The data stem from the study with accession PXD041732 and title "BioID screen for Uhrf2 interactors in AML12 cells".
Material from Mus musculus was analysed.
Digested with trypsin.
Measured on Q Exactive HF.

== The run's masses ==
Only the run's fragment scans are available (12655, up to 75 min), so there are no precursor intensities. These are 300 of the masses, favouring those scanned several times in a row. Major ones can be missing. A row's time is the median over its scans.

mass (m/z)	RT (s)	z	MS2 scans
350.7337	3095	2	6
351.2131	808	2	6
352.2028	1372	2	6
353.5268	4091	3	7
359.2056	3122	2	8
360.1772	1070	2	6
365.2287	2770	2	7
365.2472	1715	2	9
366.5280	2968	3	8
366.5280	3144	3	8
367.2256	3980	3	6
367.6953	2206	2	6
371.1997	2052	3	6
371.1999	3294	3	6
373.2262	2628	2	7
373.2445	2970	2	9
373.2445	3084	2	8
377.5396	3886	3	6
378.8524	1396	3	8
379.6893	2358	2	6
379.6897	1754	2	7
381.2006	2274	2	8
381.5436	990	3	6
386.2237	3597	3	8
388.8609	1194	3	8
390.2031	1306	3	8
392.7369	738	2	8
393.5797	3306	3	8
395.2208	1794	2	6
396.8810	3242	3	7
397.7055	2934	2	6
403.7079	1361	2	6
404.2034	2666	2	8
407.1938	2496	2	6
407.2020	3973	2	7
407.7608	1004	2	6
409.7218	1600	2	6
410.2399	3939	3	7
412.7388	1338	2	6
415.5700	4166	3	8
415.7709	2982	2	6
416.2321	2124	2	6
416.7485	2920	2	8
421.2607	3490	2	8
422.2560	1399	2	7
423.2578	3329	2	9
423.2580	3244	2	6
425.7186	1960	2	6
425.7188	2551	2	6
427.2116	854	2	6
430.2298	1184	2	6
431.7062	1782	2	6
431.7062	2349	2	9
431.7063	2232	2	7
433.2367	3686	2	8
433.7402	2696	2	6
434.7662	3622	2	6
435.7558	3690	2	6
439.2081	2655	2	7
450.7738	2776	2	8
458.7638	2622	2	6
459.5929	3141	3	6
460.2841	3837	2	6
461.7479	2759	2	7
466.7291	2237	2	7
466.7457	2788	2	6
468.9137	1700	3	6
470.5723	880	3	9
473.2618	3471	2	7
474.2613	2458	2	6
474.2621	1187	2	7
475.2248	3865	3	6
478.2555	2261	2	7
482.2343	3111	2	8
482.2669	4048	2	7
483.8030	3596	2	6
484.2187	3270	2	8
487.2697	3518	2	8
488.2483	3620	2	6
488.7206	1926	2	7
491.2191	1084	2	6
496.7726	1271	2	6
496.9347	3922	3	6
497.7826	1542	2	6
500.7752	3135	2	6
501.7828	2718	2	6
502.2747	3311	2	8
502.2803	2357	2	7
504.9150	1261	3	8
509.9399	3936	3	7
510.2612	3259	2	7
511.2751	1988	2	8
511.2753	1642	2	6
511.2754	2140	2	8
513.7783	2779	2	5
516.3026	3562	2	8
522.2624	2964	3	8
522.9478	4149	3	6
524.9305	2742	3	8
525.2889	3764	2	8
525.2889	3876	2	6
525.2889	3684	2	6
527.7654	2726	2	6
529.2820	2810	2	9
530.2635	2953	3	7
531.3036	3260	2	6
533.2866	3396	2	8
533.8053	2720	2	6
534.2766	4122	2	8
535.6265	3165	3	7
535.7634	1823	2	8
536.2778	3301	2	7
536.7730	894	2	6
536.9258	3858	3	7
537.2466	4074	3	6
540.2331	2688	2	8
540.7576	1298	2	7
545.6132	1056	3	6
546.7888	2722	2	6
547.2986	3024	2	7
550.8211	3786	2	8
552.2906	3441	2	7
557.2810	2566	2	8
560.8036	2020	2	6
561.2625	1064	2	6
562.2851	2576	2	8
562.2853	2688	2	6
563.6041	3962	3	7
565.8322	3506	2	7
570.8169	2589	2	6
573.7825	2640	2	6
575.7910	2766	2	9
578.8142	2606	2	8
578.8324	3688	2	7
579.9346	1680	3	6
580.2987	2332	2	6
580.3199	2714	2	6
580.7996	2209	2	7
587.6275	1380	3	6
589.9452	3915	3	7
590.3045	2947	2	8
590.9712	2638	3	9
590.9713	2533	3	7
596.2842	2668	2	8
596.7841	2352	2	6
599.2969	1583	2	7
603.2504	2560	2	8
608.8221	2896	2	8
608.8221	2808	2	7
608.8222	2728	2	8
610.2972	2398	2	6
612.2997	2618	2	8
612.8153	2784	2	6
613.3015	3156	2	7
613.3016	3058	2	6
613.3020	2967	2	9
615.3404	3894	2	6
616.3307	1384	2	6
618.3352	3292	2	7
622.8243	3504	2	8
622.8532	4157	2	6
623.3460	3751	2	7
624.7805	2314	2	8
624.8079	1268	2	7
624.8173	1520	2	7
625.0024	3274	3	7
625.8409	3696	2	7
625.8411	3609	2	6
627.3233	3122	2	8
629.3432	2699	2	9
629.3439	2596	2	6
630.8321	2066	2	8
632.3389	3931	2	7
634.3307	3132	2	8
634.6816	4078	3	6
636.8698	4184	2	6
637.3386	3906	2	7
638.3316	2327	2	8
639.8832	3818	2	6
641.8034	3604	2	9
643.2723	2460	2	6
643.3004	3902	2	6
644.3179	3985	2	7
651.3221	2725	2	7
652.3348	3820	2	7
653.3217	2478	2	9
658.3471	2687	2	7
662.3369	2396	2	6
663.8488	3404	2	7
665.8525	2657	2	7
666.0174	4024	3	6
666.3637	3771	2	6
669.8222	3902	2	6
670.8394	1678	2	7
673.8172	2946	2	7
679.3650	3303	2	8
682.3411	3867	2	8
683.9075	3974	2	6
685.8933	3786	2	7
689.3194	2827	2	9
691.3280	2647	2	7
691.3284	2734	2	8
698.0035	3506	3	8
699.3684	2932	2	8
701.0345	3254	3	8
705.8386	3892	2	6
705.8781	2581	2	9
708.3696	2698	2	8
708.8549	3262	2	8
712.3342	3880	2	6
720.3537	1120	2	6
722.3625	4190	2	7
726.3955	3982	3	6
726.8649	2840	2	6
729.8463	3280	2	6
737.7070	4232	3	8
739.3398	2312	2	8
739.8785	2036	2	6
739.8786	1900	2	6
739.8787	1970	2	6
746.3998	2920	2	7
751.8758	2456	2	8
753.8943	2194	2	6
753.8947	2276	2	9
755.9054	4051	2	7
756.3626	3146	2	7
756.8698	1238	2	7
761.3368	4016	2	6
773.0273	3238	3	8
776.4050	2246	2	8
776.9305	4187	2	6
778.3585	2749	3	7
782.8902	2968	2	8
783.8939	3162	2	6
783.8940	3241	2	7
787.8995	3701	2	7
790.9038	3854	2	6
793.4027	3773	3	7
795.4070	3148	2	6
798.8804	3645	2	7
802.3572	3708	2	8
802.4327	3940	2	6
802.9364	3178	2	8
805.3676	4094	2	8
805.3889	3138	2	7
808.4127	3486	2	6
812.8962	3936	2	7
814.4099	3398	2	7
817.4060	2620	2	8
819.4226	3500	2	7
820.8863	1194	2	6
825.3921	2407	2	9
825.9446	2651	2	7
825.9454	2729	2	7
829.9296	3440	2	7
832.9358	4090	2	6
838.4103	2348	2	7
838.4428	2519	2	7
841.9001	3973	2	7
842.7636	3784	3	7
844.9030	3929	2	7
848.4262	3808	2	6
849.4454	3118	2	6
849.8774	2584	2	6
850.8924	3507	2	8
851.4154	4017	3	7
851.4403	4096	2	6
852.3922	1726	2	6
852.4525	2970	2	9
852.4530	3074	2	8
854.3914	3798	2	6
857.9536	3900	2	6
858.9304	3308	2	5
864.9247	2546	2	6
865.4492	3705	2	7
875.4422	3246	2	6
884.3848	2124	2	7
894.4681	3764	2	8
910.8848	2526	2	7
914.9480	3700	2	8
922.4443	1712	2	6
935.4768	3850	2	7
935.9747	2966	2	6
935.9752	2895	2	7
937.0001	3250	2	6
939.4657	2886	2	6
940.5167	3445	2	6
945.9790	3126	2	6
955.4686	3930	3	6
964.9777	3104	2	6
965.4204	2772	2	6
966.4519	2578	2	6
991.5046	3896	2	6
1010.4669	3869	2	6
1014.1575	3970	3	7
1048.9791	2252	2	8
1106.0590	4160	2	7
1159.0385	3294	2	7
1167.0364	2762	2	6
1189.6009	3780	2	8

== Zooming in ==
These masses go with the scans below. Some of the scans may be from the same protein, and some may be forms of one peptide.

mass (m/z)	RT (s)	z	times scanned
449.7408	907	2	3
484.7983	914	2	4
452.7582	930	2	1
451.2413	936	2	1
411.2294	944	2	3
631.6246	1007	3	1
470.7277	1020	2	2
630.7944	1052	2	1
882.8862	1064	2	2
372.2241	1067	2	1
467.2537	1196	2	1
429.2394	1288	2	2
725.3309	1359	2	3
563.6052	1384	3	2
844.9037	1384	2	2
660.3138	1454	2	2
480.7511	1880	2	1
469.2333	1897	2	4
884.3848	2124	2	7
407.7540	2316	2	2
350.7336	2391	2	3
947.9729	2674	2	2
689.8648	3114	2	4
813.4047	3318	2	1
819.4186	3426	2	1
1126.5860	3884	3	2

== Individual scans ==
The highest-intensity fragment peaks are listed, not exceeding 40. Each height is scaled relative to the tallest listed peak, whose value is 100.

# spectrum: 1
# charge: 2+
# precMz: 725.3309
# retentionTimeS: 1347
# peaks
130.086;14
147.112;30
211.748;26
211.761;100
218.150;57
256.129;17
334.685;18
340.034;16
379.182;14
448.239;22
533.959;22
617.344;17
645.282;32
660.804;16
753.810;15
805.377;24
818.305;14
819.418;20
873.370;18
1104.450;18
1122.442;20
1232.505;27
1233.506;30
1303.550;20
Ion assignments:
147.11: y1 +K
218.15: y2 +A
448.24: y4 +TE
805.38: y7 +PME
660.80: y11 2+
645.28: b5
873.37: b7 +PM
1232.51: b10 +ETE
1303.55: b11 +A
130.09: y1-NH3
1233.51: b10 13C
Peptide matches:
* ERTEEPMETEAK [0.99]
Protein: Chromodomain-helicase-DNA-binding protein 4 (Chd4, Q6PDQ2)

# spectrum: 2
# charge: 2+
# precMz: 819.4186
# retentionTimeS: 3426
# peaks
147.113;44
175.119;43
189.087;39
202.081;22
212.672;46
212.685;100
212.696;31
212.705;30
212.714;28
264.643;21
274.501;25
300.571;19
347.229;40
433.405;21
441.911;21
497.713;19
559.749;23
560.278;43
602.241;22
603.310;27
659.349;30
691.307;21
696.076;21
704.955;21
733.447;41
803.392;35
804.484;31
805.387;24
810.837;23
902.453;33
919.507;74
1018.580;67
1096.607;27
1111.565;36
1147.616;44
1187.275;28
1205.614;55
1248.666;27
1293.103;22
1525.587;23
Ion assignments:
147.11: y1 +K
347.23: y3 +SL
733.45: y7
804.48: y8 +A
919.51: y9 +D
1018.58: y10 +V
1147.62: y11 +E
1248.67: y12 +T
189.09: b2 +TS
659.35: y13-H2O 2+
602.24: b6-H2O
Peptide matches:
* TSNSTEVDASSIVSLK [0.99]
Protein: Protein NPAT (Npat, Q8BMA5)

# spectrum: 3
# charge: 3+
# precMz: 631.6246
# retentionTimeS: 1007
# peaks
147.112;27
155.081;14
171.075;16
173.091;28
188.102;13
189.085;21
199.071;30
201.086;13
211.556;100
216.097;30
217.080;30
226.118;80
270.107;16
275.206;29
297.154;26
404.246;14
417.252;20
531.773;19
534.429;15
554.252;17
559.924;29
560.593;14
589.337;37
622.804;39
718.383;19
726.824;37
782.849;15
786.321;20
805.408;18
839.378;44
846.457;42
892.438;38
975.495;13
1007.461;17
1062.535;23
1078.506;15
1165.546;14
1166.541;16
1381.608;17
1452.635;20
Ion assignments:
147.11: y1 +K
417.25: y3 +NR
589.34: y5 +TA
718.38: y6 +E
805.41: y7 +S
892.44: y8 +S
1007.46: y9 +D
1078.51: y10 +A
1165.55: y11 +S
1381.61: y13 +SE
1452.64: y14 +A
726.82: y14 2+
839.38: y16 2+ +PQ
559.92: y16 3+
216.10: b2 +TN
199.07: b2-NH3
188.10: a2
297.15: internal-PQA
1166.54: y11 13C
Peptide matches:
* TNPQASESADSSETANRK [0.99]
Protein: Protein NPAT (Npat, Q8BMA5)

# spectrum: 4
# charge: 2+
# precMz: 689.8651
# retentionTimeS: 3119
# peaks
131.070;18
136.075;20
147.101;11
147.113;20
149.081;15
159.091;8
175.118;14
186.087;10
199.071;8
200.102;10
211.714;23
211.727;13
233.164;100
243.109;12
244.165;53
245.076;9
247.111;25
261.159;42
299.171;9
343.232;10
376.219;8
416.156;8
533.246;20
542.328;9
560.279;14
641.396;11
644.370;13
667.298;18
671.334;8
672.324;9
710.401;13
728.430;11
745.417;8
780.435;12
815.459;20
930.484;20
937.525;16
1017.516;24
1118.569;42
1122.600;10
Ion assignments:
147.11: y1 +K
244.17: y2 +P
343.23: y3 +V
542.33: y5 +AQ
641.40: y6 +V
728.43: y7 +S
815.46: y8 +S
930.48: y9 +D
1017.52: y10 +S
1118.57: y11 +T
261.16: b2 +FL
233.16: a2
200.10: internal-AQ
299.17: internal-VAQ
Peptide matches:
* FLTSDSSVAQVPK [0.99]
Protein: Protein NPAT (Npat, Q8BMA5)

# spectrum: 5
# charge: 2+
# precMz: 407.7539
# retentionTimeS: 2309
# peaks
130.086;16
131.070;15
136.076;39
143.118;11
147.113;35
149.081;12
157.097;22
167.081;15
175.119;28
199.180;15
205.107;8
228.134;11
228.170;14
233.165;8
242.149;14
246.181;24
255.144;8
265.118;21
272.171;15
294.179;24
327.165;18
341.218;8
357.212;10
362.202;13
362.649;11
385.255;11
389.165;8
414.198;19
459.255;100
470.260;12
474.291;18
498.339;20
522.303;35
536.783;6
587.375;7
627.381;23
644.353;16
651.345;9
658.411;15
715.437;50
Ion assignments:
147.11: y1 +K
246.18: y2 +V
474.29: y4 +VE
587.38: y5 +I
658.41: y6 +A
715.44: y7 +G
157.10: b2 +VG
228.13: b3 +A
341.22: b4 +I
130.09: y1-NH3
228.17: y2-H2O
357.21: y3-H2O
242.15: internal-GAI
Peptide matches:
* VGAIVEVK [0.99]
Protein: AT-rich interactive domain-containing protein 4B (Arid4b, A2CG63)

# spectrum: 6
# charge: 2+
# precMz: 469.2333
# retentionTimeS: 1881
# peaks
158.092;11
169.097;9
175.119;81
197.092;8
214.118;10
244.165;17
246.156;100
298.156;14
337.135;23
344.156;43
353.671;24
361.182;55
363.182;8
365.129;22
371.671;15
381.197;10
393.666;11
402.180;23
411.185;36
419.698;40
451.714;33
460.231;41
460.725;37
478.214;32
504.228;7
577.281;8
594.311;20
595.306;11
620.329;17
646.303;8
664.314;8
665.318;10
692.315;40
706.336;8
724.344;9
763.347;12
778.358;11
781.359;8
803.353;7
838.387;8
Ion assignments: no ion series assigned
Peptide matches: no peptide assigned

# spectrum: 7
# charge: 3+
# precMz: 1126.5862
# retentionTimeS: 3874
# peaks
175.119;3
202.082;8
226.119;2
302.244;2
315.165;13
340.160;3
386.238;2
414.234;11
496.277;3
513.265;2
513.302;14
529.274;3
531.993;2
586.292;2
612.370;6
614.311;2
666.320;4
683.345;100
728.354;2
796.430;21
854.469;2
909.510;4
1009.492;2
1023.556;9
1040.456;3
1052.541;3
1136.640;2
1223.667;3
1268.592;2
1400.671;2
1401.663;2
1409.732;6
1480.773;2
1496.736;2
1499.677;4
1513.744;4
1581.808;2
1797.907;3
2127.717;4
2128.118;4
Ion assignments:
175.12: y1 +R
529.27: y4 +PQE
586.29: y5 +G
683.35: y6 +P
796.43: y7 +I
909.51: y8 +I
1023.56: y9 +N
1136.64: y10 +L
1223.67: y11 +S
1409.73: y13 +GE
1480.77: y14 +A
202.08: b2 +SN
315.17: b3 +I
414.23: b4 +V
513.30: b5 +V
612.37: b6 +V
854.47: b8 +NQ
1581.81: b15
666.32: y6-NH3
496.28: b5-NH3
1052.54: b10-NH3
386.24: a4
226.12: internal-QP
513.27: internal-PQSTV
614.31: internal-PQSTVT
Peptide matches:
* SNIVVVNQSQPQSTVTNTAGESLNIIPGPQER [0.99]
Protein: Protein NPAT (Npat, Q8BMA5)

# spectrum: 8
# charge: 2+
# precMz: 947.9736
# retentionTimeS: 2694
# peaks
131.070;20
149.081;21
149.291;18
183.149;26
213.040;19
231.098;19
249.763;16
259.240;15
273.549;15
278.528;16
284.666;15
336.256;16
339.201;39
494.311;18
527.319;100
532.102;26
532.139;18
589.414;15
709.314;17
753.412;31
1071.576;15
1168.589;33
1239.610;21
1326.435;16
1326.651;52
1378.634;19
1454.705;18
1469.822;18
Ion assignments:
527.32: y5
753.41: y7 +PE
1168.59: y11
1239.61: y12 +A
1326.65: y13 +S
1454.71: y14 +Q
231.10: b2 +TE
339.20: internal-PLQ
Peptide matches:
* TEPLQSASAQEPEPPSVK [0.90]
Protein: Protein NPAT (Npat, Q8BMA5)

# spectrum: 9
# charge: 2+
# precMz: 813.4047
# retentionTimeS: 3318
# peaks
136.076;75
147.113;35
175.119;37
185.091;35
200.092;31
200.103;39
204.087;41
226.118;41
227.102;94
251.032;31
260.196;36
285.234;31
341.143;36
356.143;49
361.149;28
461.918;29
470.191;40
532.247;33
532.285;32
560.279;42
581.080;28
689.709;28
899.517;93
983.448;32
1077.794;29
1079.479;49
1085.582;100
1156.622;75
Ion assignments:
147.11: y1 +K
260.20: y2 +L
899.52: y9
1085.58: y11 +GE
1156.62: y12 +A
341.14: b4
470.19: b5 +E
356.14: internal-PEE
Peptide matches:
* GGPEEAGESPAELAALK [0.90]
Protein: RE1-silencing transcription factor (Rest, Q8VIG1)

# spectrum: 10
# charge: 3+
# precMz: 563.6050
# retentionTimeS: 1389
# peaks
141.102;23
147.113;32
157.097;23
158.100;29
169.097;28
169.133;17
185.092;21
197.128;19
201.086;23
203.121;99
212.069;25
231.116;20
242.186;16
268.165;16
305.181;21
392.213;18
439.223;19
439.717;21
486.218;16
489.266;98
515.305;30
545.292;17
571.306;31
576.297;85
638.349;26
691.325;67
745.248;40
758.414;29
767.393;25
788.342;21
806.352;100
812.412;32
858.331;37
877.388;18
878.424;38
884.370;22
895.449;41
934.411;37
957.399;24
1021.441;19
Ion assignments:
147.11: y1 +K
305.18: y3 +GT
392.21: y4 +S
489.27: y5 +P
576.30: y6 +S
691.33: y7 +D
806.35: y8 +D
877.39: y9 +A
934.41: y10 +G
1021.44: y11 +S
242.19: b2 +LK
571.31: b5 +AEE
812.41: b8 +PSG
788.34: y8-H2O
157.10: internal-PS-CO
185.09: internal-PS
201.09: internal-AE
Peptide matches:
* LKAEEPSGADDSPSGTK [0.99]
Protein: Zinc finger CCCH domain-containing protein 11A (Zc3h11a, Q6NZF1)

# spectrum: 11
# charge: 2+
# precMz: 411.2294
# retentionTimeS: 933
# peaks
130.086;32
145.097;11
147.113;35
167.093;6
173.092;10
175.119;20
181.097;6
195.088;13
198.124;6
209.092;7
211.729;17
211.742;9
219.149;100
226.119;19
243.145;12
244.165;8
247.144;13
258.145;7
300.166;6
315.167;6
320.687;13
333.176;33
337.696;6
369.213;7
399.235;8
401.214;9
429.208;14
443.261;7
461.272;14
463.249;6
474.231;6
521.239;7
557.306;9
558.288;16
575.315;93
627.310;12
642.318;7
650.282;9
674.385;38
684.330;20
Ion assignments:
147.11: y1 +K
333.18: y3 +GE
461.27: y4 +K
575.32: y5 +N
674.39: y6 +V
337.70: y6 2+
247.14: b2 +FV
130.09: y1-NH3
258.15: y2-H2O
315.17: y3-H2O
443.26: y4-H2O
557.31: y5-H2O
558.29: y5-NH3
219.15: a2
243.15: internal-NK
300.17: internal-NKG
399.24: internal-VNKG
429.21: internal-NKGE
Peptide matches:
* FVNKGEK [0.99]
Protein: H/ACA ribonucleoprotein complex subunit 2 (Nhp2, Q9CRB2)

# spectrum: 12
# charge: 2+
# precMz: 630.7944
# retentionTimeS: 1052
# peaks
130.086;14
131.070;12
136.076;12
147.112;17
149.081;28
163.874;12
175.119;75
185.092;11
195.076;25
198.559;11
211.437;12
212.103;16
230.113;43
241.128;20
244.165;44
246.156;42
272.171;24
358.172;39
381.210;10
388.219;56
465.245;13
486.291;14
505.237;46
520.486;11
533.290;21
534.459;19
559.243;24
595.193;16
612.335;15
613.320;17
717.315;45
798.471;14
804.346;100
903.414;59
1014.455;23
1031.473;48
Ion assignments:
175.12: y1 +R
505.24: y4 +SNE
717.32: y6 +PD
804.35: y7 +S
903.41: y8 +V
1031.47: y9 +Q
230.11: b2 +TQ
358.17: b3 +Q
1014.46: y9-NH3
212.10: b2-H2O
185.09: internal-SP
Peptide matches:
* TQQVSPDSNER [0.99]
Protein: LEK1 (Cenpf, Q155P7)

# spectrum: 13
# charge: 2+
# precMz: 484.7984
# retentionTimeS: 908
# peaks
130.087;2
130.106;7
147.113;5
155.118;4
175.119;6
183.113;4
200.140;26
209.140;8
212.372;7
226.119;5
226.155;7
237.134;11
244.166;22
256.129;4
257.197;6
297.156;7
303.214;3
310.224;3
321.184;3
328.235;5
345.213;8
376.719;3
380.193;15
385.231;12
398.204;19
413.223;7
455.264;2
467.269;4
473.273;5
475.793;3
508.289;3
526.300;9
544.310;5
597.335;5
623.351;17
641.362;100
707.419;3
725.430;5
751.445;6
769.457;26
Ion assignments:
147.11: y1 +K
244.17: y2 +P
345.21: y3 +T
473.27: y5 +GA
544.31: y6 +A
641.36: y7 +P
321.18: y7 2+
769.46: y8 +K
385.23: y8 2+
200.14: b2 +AK
328.24: b3 +K
725.43: b8
130.09: y1-NH3
226.16: y2-H2O
455.26: y5-H2O
526.30: y6-H2O
623.35: y7-H2O
751.45: y8-H2O
376.72: y8-NH3 2+
183.11: b2-NH3
310.22: b3-H2O
707.42: b8-H2O
475.79: p-H2O 2+
226.12: internal-PAG
257.20: internal-KK
297.16: internal-PAGA
398.20: internal-PAGAT
Peptide matches:
* AKKPAGATPK [0.99]
Protein: Histone H1.5 (H1-5, P43276)

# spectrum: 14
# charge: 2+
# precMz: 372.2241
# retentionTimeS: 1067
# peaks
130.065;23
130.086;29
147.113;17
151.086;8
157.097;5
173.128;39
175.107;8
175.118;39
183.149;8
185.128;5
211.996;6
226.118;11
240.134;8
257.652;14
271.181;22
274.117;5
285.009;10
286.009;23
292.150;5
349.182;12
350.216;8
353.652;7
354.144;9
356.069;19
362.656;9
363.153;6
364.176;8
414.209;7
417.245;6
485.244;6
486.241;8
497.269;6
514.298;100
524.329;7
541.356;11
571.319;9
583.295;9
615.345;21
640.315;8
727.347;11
Ion assignments:
147.11: y1 +K
514.30: y6
257.65: y6 2+
615.35: y7 +T
130.09: y1-NH3
497.27: y6-NH3
240.13: internal-AAP
Peptide matches:
* KTGAAPAK [0.90]
Protein: Dihydrolipoyllysine-residue succinyltransferase component of 2-oxoglutarate dehydrogenase complex, mitochondrial (Dlst, Q9D2G2)

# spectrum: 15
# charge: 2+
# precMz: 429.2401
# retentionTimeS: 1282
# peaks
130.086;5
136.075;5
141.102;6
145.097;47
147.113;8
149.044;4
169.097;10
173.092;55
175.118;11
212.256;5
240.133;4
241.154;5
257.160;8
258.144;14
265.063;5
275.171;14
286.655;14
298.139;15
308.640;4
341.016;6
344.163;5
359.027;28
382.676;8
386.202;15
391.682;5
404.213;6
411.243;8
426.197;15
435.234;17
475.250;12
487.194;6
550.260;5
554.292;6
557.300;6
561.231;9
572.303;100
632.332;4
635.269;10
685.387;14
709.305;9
Ion assignments:
147.11: y1 +K
275.17: y2 +Q
404.21: y3 +E
475.25: y4 +A
572.30: y5 +P
286.66: y5 2+
685.39: y6 +I
173.09: b2 +TA
130.09: y1-NH3
257.16: y2-H2O
258.14: y2-NH3
386.20: y3-H2O
554.29: y5-H2O
145.10: a2
141.10: internal-PA-CO
169.10: internal-PA
298.14: internal-PAE
426.20: internal-PAEQ
Peptide matches:
* TAIPAEQK [0.99]
Protein: Protein NPAT (Npat, Q8BMA5)

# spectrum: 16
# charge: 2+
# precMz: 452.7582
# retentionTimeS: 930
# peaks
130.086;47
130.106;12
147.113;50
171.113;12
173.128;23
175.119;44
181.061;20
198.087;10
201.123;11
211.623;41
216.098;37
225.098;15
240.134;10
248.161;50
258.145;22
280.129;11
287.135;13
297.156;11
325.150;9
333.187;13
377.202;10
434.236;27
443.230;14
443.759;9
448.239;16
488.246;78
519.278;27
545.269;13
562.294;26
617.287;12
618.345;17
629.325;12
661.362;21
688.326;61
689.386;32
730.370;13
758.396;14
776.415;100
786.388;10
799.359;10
Ion assignments:
147.11: y1 +K
248.16: y2 +T
377.20: y3 +E
448.24: y4 +A
519.28: y5 +A
618.35: y6 +V
689.39: y7 +A
776.42: y8 +S
758.40: b8
130.09: y1-NH3
443.76: p-H2O 2+
240.13: internal-SAV-H2O
258.15: internal-SAV
Peptide matches:
* KSAVAAETK [0.99]
Protein: RE1-silencing transcription factor (Rest, Q8VIG1)
Further peaks fit a co-eluting peptide: QNVQTTGR (2+, m/z 452.24): y1 175.12, y3 333.19, y4 434.24, y5 562.29, y6 661.36

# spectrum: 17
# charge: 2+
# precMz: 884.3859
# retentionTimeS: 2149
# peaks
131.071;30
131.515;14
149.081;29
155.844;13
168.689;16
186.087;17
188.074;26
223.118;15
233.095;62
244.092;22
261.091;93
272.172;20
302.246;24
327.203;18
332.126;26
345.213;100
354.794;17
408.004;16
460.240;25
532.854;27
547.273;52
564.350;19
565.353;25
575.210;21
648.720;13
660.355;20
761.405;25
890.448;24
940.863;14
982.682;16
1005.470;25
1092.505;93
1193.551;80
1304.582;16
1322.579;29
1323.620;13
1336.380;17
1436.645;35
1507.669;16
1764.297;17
Ion assignments:
345.21: y3 +PTK
460.24: y4 +D
547.27: y5 +S
660.36: y6 +I
761.41: y7 +T
890.45: y8 +E
1005.47: y9 +D
1092.51: y10 +S
1193.55: y11 +T
1322.58: y12 +E
1436.65: y13 +N
1507.67: y14 +A
261.09: b2 +ME
332.13: b3 +A
575.21: b5 +NE
327.20: y3-H2O
1304.58: y12-H2O
233.10: a2
186.09: internal-AN
244.09: internal-NE
Peptide matches:
* MEANETSDETISDPTK [0.99]
Protein: Zinc finger CCCH domain-containing protein 11A (Zc3h11a, Q6NZF1)

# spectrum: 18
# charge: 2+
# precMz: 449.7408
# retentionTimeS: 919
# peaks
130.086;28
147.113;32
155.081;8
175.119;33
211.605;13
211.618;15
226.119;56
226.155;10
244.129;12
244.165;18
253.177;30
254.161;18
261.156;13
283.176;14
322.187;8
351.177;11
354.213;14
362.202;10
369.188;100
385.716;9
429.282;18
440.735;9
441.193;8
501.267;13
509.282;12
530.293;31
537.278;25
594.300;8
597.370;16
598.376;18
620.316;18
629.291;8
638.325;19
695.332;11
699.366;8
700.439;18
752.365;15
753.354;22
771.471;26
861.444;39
Ion assignments:
147.11: y1 +K
261.16: y2 +N
362.20: y3 +T
530.29: y5 +PA
254.16: b2 +RP
369.19: b3 +D
537.28: b5 +PA
638.33: b6 +T
752.37: b7 +N
130.09: y1-NH3
244.13: y2-NH3
351.18: b3-H2O
620.32: b6-H2O
509.28: a5
440.74: p-H2O 2+
Peptide matches:
* RPDPATNK [0.99]
Protein: Serine/threonine-protein kinase 35 (Stk35, Q80ZW0)

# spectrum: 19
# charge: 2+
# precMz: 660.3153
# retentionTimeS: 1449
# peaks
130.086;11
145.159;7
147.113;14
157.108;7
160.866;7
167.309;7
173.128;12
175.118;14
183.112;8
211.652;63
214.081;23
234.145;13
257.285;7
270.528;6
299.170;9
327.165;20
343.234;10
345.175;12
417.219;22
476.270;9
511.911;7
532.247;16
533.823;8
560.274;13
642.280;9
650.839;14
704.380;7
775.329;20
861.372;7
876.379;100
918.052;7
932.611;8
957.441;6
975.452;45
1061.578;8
Ion assignments:
175.12: y1 +R
417.22: y3 +NQ
532.25: y4 +D
775.33: y6 +NE
876.38: y7 +T
975.45: y8 +V
345.18: b4
157.11: y1-H2O
957.44: y8-H2O
214.08: b3-H2O
327.17: b4-H2O
Peptide matches:
* GSSLVTNEDNQR [0.99]
Protein: LEK1 (Cenpf, Q155P7)

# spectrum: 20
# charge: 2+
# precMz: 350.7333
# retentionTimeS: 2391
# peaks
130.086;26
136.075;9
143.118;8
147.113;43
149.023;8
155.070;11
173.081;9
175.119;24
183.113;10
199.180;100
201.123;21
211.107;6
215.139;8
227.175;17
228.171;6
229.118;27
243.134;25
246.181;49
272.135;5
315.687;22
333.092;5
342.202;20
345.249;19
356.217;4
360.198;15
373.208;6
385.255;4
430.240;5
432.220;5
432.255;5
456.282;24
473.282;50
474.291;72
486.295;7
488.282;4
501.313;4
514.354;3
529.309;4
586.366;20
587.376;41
Ion assignments: no ion series assigned
Peptide matches: no reliable match

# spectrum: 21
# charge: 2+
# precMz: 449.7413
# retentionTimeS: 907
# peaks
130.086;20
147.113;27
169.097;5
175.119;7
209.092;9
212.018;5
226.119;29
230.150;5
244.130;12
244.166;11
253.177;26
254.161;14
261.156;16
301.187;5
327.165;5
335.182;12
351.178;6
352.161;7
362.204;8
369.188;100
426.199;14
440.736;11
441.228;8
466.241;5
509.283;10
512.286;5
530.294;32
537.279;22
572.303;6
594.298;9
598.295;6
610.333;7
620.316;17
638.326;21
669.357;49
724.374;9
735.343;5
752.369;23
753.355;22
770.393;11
Same precursor as scan 18 and at about the same time. Recurring here: scan 18's b3, b5, b6, b7, y1, y2, y3 and y5.
Ion assignments:
147.11: y1 +K
261.16: y2 +N
362.20: y3 +T
530.29: y5 +PA
254.16: b2 +RP
369.19: b3 +D
466.24: b4 +P
537.28: b5 +A
638.33: b6 +T
752.37: b7 +N
130.09: y1-NH3
244.13: y2-NH3
512.29: y5-H2O
351.18: b3-H2O
352.16: b3-NH3
620.32: b6-H2O
735.34: b7-NH3
509.28: a5
610.33: a6
724.37: a7
440.74: p-H2O 2+
441.23: p-NH3 2+
169.10: internal-PA
Peptide matches:
* RPDPATNK [0.99]
Protein: Serine/threonine-protein kinase 35 (Stk35, Q80ZW0)

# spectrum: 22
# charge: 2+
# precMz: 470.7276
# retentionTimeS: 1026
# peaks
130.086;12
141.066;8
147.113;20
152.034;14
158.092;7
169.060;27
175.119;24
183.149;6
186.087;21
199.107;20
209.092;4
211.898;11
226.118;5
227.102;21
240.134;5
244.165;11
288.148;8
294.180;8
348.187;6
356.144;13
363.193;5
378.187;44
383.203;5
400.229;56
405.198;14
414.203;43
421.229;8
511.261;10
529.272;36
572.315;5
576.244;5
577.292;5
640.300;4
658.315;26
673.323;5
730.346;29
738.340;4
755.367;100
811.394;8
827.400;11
Ion assignments:
175.12: y1 +R
400.23: y4 +PAG
529.27: y5 +E
658.32: y6 +E
755.37: y7 +P
378.19: y7 2+
186.09: b2 +GQ
383.20: y4-NH3
511.26: y5-H2O
640.30: y6-H2O
738.34: y7-NH3
169.06: b2-NH3
158.09: a2
199.11: internal-PE-CO
209.09: internal-PE-H2O
226.12: internal-QP
227.10: internal-PE
356.14: internal-PEE
Peptide matches:
* GQPEEPAGR [0.99]
Protein: Zinc finger CCCH domain-containing protein 11A (Zc3h11a, Q6NZF1)
Further peaks fit a co-eluting peptide: LPGTSHGGSK (2+, m/z 470.75): y1 147.11, y4 348.19, y7 673.32, y8 730.35, y9 827.40

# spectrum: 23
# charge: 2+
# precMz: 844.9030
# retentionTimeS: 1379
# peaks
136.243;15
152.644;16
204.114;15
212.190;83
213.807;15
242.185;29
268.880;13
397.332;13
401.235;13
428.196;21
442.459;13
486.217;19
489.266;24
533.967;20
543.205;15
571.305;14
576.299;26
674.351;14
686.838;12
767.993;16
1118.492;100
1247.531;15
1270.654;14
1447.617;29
The same neutral mass as scan 10, at another charge and at about the same time. Recurring here: that scan's b2, b5, y5 and y6.
Ion assignments:
489.27: y5
576.30: y6 +S
1118.49: y12
1247.53: y13 +E
1447.62: y15 +AE
242.19: b2 +LK
571.31: b5 +AEE
543.21: internal-PSGADD
Peptide matches:
* LKAEEPSGADDSPSGTK [0.90]
Protein: Zinc finger CCCH domain-containing protein 11A (Zc3h11a, Q6NZF1)

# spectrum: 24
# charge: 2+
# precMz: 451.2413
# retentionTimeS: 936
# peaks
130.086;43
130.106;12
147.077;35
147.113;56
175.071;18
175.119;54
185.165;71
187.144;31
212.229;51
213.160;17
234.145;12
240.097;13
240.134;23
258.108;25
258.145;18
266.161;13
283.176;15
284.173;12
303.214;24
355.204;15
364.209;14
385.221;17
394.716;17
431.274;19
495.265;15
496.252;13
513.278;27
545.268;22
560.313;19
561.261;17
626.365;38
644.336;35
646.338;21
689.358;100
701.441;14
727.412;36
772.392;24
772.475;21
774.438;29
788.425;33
Ion assignments:
147.11: y1 +K
284.17: y2 +H
385.22: y3 +T
513.28: y4 +Q
626.37: y5 +L
727.41: y6 +T
364.21: y6 2+
175.07: b2 +SS
130.09: y1-NH3
266.16: y2-H2O
495.27: y4-H2O
496.25: y4-NH3
355.20: y6-H2O 2+
258.11: b3-H2O
147.08: a2
Peptide matches:
* SSTLQTHK [0.99]
Protein: OTTMUSG00000016588 protein (Zfp970, Q08BU3)

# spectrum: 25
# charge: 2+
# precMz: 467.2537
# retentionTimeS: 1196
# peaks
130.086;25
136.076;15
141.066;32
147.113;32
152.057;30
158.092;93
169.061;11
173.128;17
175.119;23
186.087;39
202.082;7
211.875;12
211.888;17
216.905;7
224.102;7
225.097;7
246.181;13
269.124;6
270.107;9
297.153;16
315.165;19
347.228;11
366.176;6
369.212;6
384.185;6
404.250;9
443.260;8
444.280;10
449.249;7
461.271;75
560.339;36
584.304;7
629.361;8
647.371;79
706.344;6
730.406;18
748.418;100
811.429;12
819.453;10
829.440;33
Ion assignments:
147.11: y1 +K
246.18: y2 +V
347.23: y3 +T
404.25: y4 +G
461.27: y5 +G
560.34: y6 +V
647.37: y7 +S
748.42: y8 +T
819.45: y9 +A
186.09: b2 +NA
130.09: y1-NH3
443.26: y5-H2O
629.36: y7-H2O
730.41: y8-H2O
169.06: b2-NH3
269.12: b3-H2O
270.11: b3-NH3
158.09: a2
315.17: internal-VGGT
Peptide matches:
* NATSVGGTVK [0.99]
Protein: Protein NPAT (Npat, Q8BMA5)

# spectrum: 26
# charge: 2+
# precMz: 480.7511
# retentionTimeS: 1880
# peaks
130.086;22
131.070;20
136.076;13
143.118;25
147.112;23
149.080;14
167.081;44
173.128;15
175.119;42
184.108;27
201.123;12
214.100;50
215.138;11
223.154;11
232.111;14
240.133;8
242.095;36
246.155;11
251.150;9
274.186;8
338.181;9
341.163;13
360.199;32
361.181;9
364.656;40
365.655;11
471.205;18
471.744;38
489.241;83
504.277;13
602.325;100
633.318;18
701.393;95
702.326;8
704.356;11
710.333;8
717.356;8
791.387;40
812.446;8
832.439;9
Ion assignments:
175.12: y1 +R
246.16: y2 +A
360.20: y3 +N
489.24: y4 +E
602.33: y5 +I
701.39: y6 +V
832.44: y7 +M
242.10: b2-H2O
341.16: b3-H2O
232.11: a2
471.74: p-H2O 2+
Peptide matches:
* QMVIENAR [0.99]
Protein: Protein NPAT (Npat, Q8BMA5)
Further peaks fit a co-eluting peptide: GLSAEEVTR (2+, m/z 481.25): y4 504.28, y5 633.32, y6 704.36, y7 791.39

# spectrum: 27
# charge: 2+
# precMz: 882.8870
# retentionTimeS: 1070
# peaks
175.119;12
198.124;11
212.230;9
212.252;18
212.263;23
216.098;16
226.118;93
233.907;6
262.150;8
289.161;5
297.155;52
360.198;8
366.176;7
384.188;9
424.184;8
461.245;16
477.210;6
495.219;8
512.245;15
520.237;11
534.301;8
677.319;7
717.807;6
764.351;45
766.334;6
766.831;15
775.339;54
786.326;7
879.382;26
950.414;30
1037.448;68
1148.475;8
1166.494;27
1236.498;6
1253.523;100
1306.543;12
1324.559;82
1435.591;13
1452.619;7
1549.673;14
Against scan 3, this peptide measures about 128.09 Da lighter. The peaks in common include scan 3's b2. Moved by the same mass: that scan's y3 to 289.16 (y2 here), y5 to 461.25 (y4 here), y7 to 677.32 (y6 here), y8 to 764.35 (y7 here), y9 to 879.38 (y8 here).
Ion assignments:
175.12: y1 +R
289.16: y2 +N
360.20: y3 +A
461.25: y4 +T
677.32: y6 +SE
764.35: y7 +S
879.38: y8 +D
950.41: y9 +A
1037.45: y10 +S
1166.49: y11 +E
1253.52: y12 +S
1324.56: y13 +A
1452.62: y14 +Q
1549.67: y15 +P
775.34: y15 2+
216.10: b2 +TN
512.25: b5 +PQA
1148.48: y11-H2O
1236.50: y12-NH3
1306.54: y13-H2O
1435.59: y14-NH3
717.81: y14-H2O 2+
766.33: y15-H2O 2+
766.83: y15-NH3 2+
424.18: b4-NH3
495.22: b5-NH3
198.12: internal-PQ-CO
226.12: internal-PQ
297.16: internal-PQA
384.19: internal-PQAS
Peptide matches:
* TNPQASESADSSETANR [0.99]
Protein: Protein NPAT (Npat, Q8BMA5)

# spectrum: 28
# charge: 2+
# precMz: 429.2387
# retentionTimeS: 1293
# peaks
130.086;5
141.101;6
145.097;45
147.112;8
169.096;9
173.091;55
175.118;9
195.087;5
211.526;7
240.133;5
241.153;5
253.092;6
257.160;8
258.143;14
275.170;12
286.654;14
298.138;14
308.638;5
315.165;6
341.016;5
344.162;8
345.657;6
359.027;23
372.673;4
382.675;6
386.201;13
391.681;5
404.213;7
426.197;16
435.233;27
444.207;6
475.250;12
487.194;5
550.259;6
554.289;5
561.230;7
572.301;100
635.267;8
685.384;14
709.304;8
Same precursor as scan 15 and at about the same time. Shared peaks include scan 15's b2, y1, y2, y3, y4, y5, y5 2+ and y6.
Ion assignments:
147.11: y1 +K
275.17: y2 +Q
404.21: y3 +E
475.25: y4 +A
572.30: y5 +P
286.65: y5 2+
685.38: y6 +I
173.09: b2 +TA
130.09: y1-NH3
257.16: y2-H2O
258.14: y2-NH3
386.20: y3-H2O
554.29: y5-H2O
145.10: a2
141.10: internal-PA-CO
169.10: internal-PA
298.14: internal-PAE
426.20: internal-PAEQ
Peptide matches:
* TAIPAEQK [0.99]
Protein: Protein NPAT (Npat, Q8BMA5)

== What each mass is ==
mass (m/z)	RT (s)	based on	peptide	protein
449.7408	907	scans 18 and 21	RPDPATNK	Stk35
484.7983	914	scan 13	AKKPAGATPK	H1-5
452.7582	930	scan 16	KSAVAAETK	Rest
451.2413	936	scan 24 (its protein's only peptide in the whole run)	SSTLQTHK	Zfp970 (rests on one peptide)
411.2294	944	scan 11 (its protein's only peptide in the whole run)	FVNKGEK	Nhp2 (rests on one peptide)
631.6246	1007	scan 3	TNPQASESADSSETANRK	Npat
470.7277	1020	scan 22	GQPEEPAGR	Zc3h11a
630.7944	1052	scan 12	TQQVSPDSNER	Cenpf
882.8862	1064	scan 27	TNPQASESADSSETANR	Npat
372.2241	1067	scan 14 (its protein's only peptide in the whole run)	KTGAAPAK	Dlst (rests on one peptide)
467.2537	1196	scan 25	NATSVGGTVK	Npat
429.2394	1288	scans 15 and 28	TAIPAEQK	Npat
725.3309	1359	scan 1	ERTEEPMETEAK	Chd4
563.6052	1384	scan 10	LKAEEPSGADDSPSGTK	Zc3h11a
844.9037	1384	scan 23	LKAEEPSGADDSPSGTK	Zc3h11a
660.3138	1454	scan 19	GSSLVTNEDNQR	Cenpf
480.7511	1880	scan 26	QMVIENAR	Npat
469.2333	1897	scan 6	unknown	-
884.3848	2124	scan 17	MEANETSDETISDPTK	Zc3h11a
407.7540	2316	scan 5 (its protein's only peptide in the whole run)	VGAIVEVK	Arid4b (rests on one peptide)
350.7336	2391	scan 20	unknown	-
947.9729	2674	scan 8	TEPLQSASAQEPEPPSVK	Npat
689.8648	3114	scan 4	FLTSDSSVAQVPK	Npat
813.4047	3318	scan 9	GGPEEAGESPAELAALK	Rest
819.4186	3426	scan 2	TSNSTEVDASSIVSLK	Npat
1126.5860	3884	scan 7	SNIVVVNQSQPQSTVTNTAGESLNIIPGPQER	Npat

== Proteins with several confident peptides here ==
- Scans 2, 3, 4, 7, 8, 15, 25, 26, 27 and 28: 9 peptides of Protein NPAT (Npat, Q8BMA5). These scans cover residues 170-201, 244-251, 271-283, 431-438, 560-577, 650-667, 722-737 and 1214-1223 of its 1420 residues.
- Scans 9 and 16: 2 peptides of RE1-silencing transcription factor (Rest, Q8VIG1). These scans cover residues 490-498 and 880-896 of its 1082 residues.
- Scans 10, 17, 22 and 23: 3 peptides of Zinc finger CCCH domain-containing protein 11A (Zc3h11a, Q6NZF1). These scans cover residues 356-372, 430-438 and 515-530 of its 792 residues.
- Scans 12 and 19: 2 peptides of LEK1 (Cenpf, Q155P7). These scans cover residues 646-656 and 763-774 of its 2997 residues.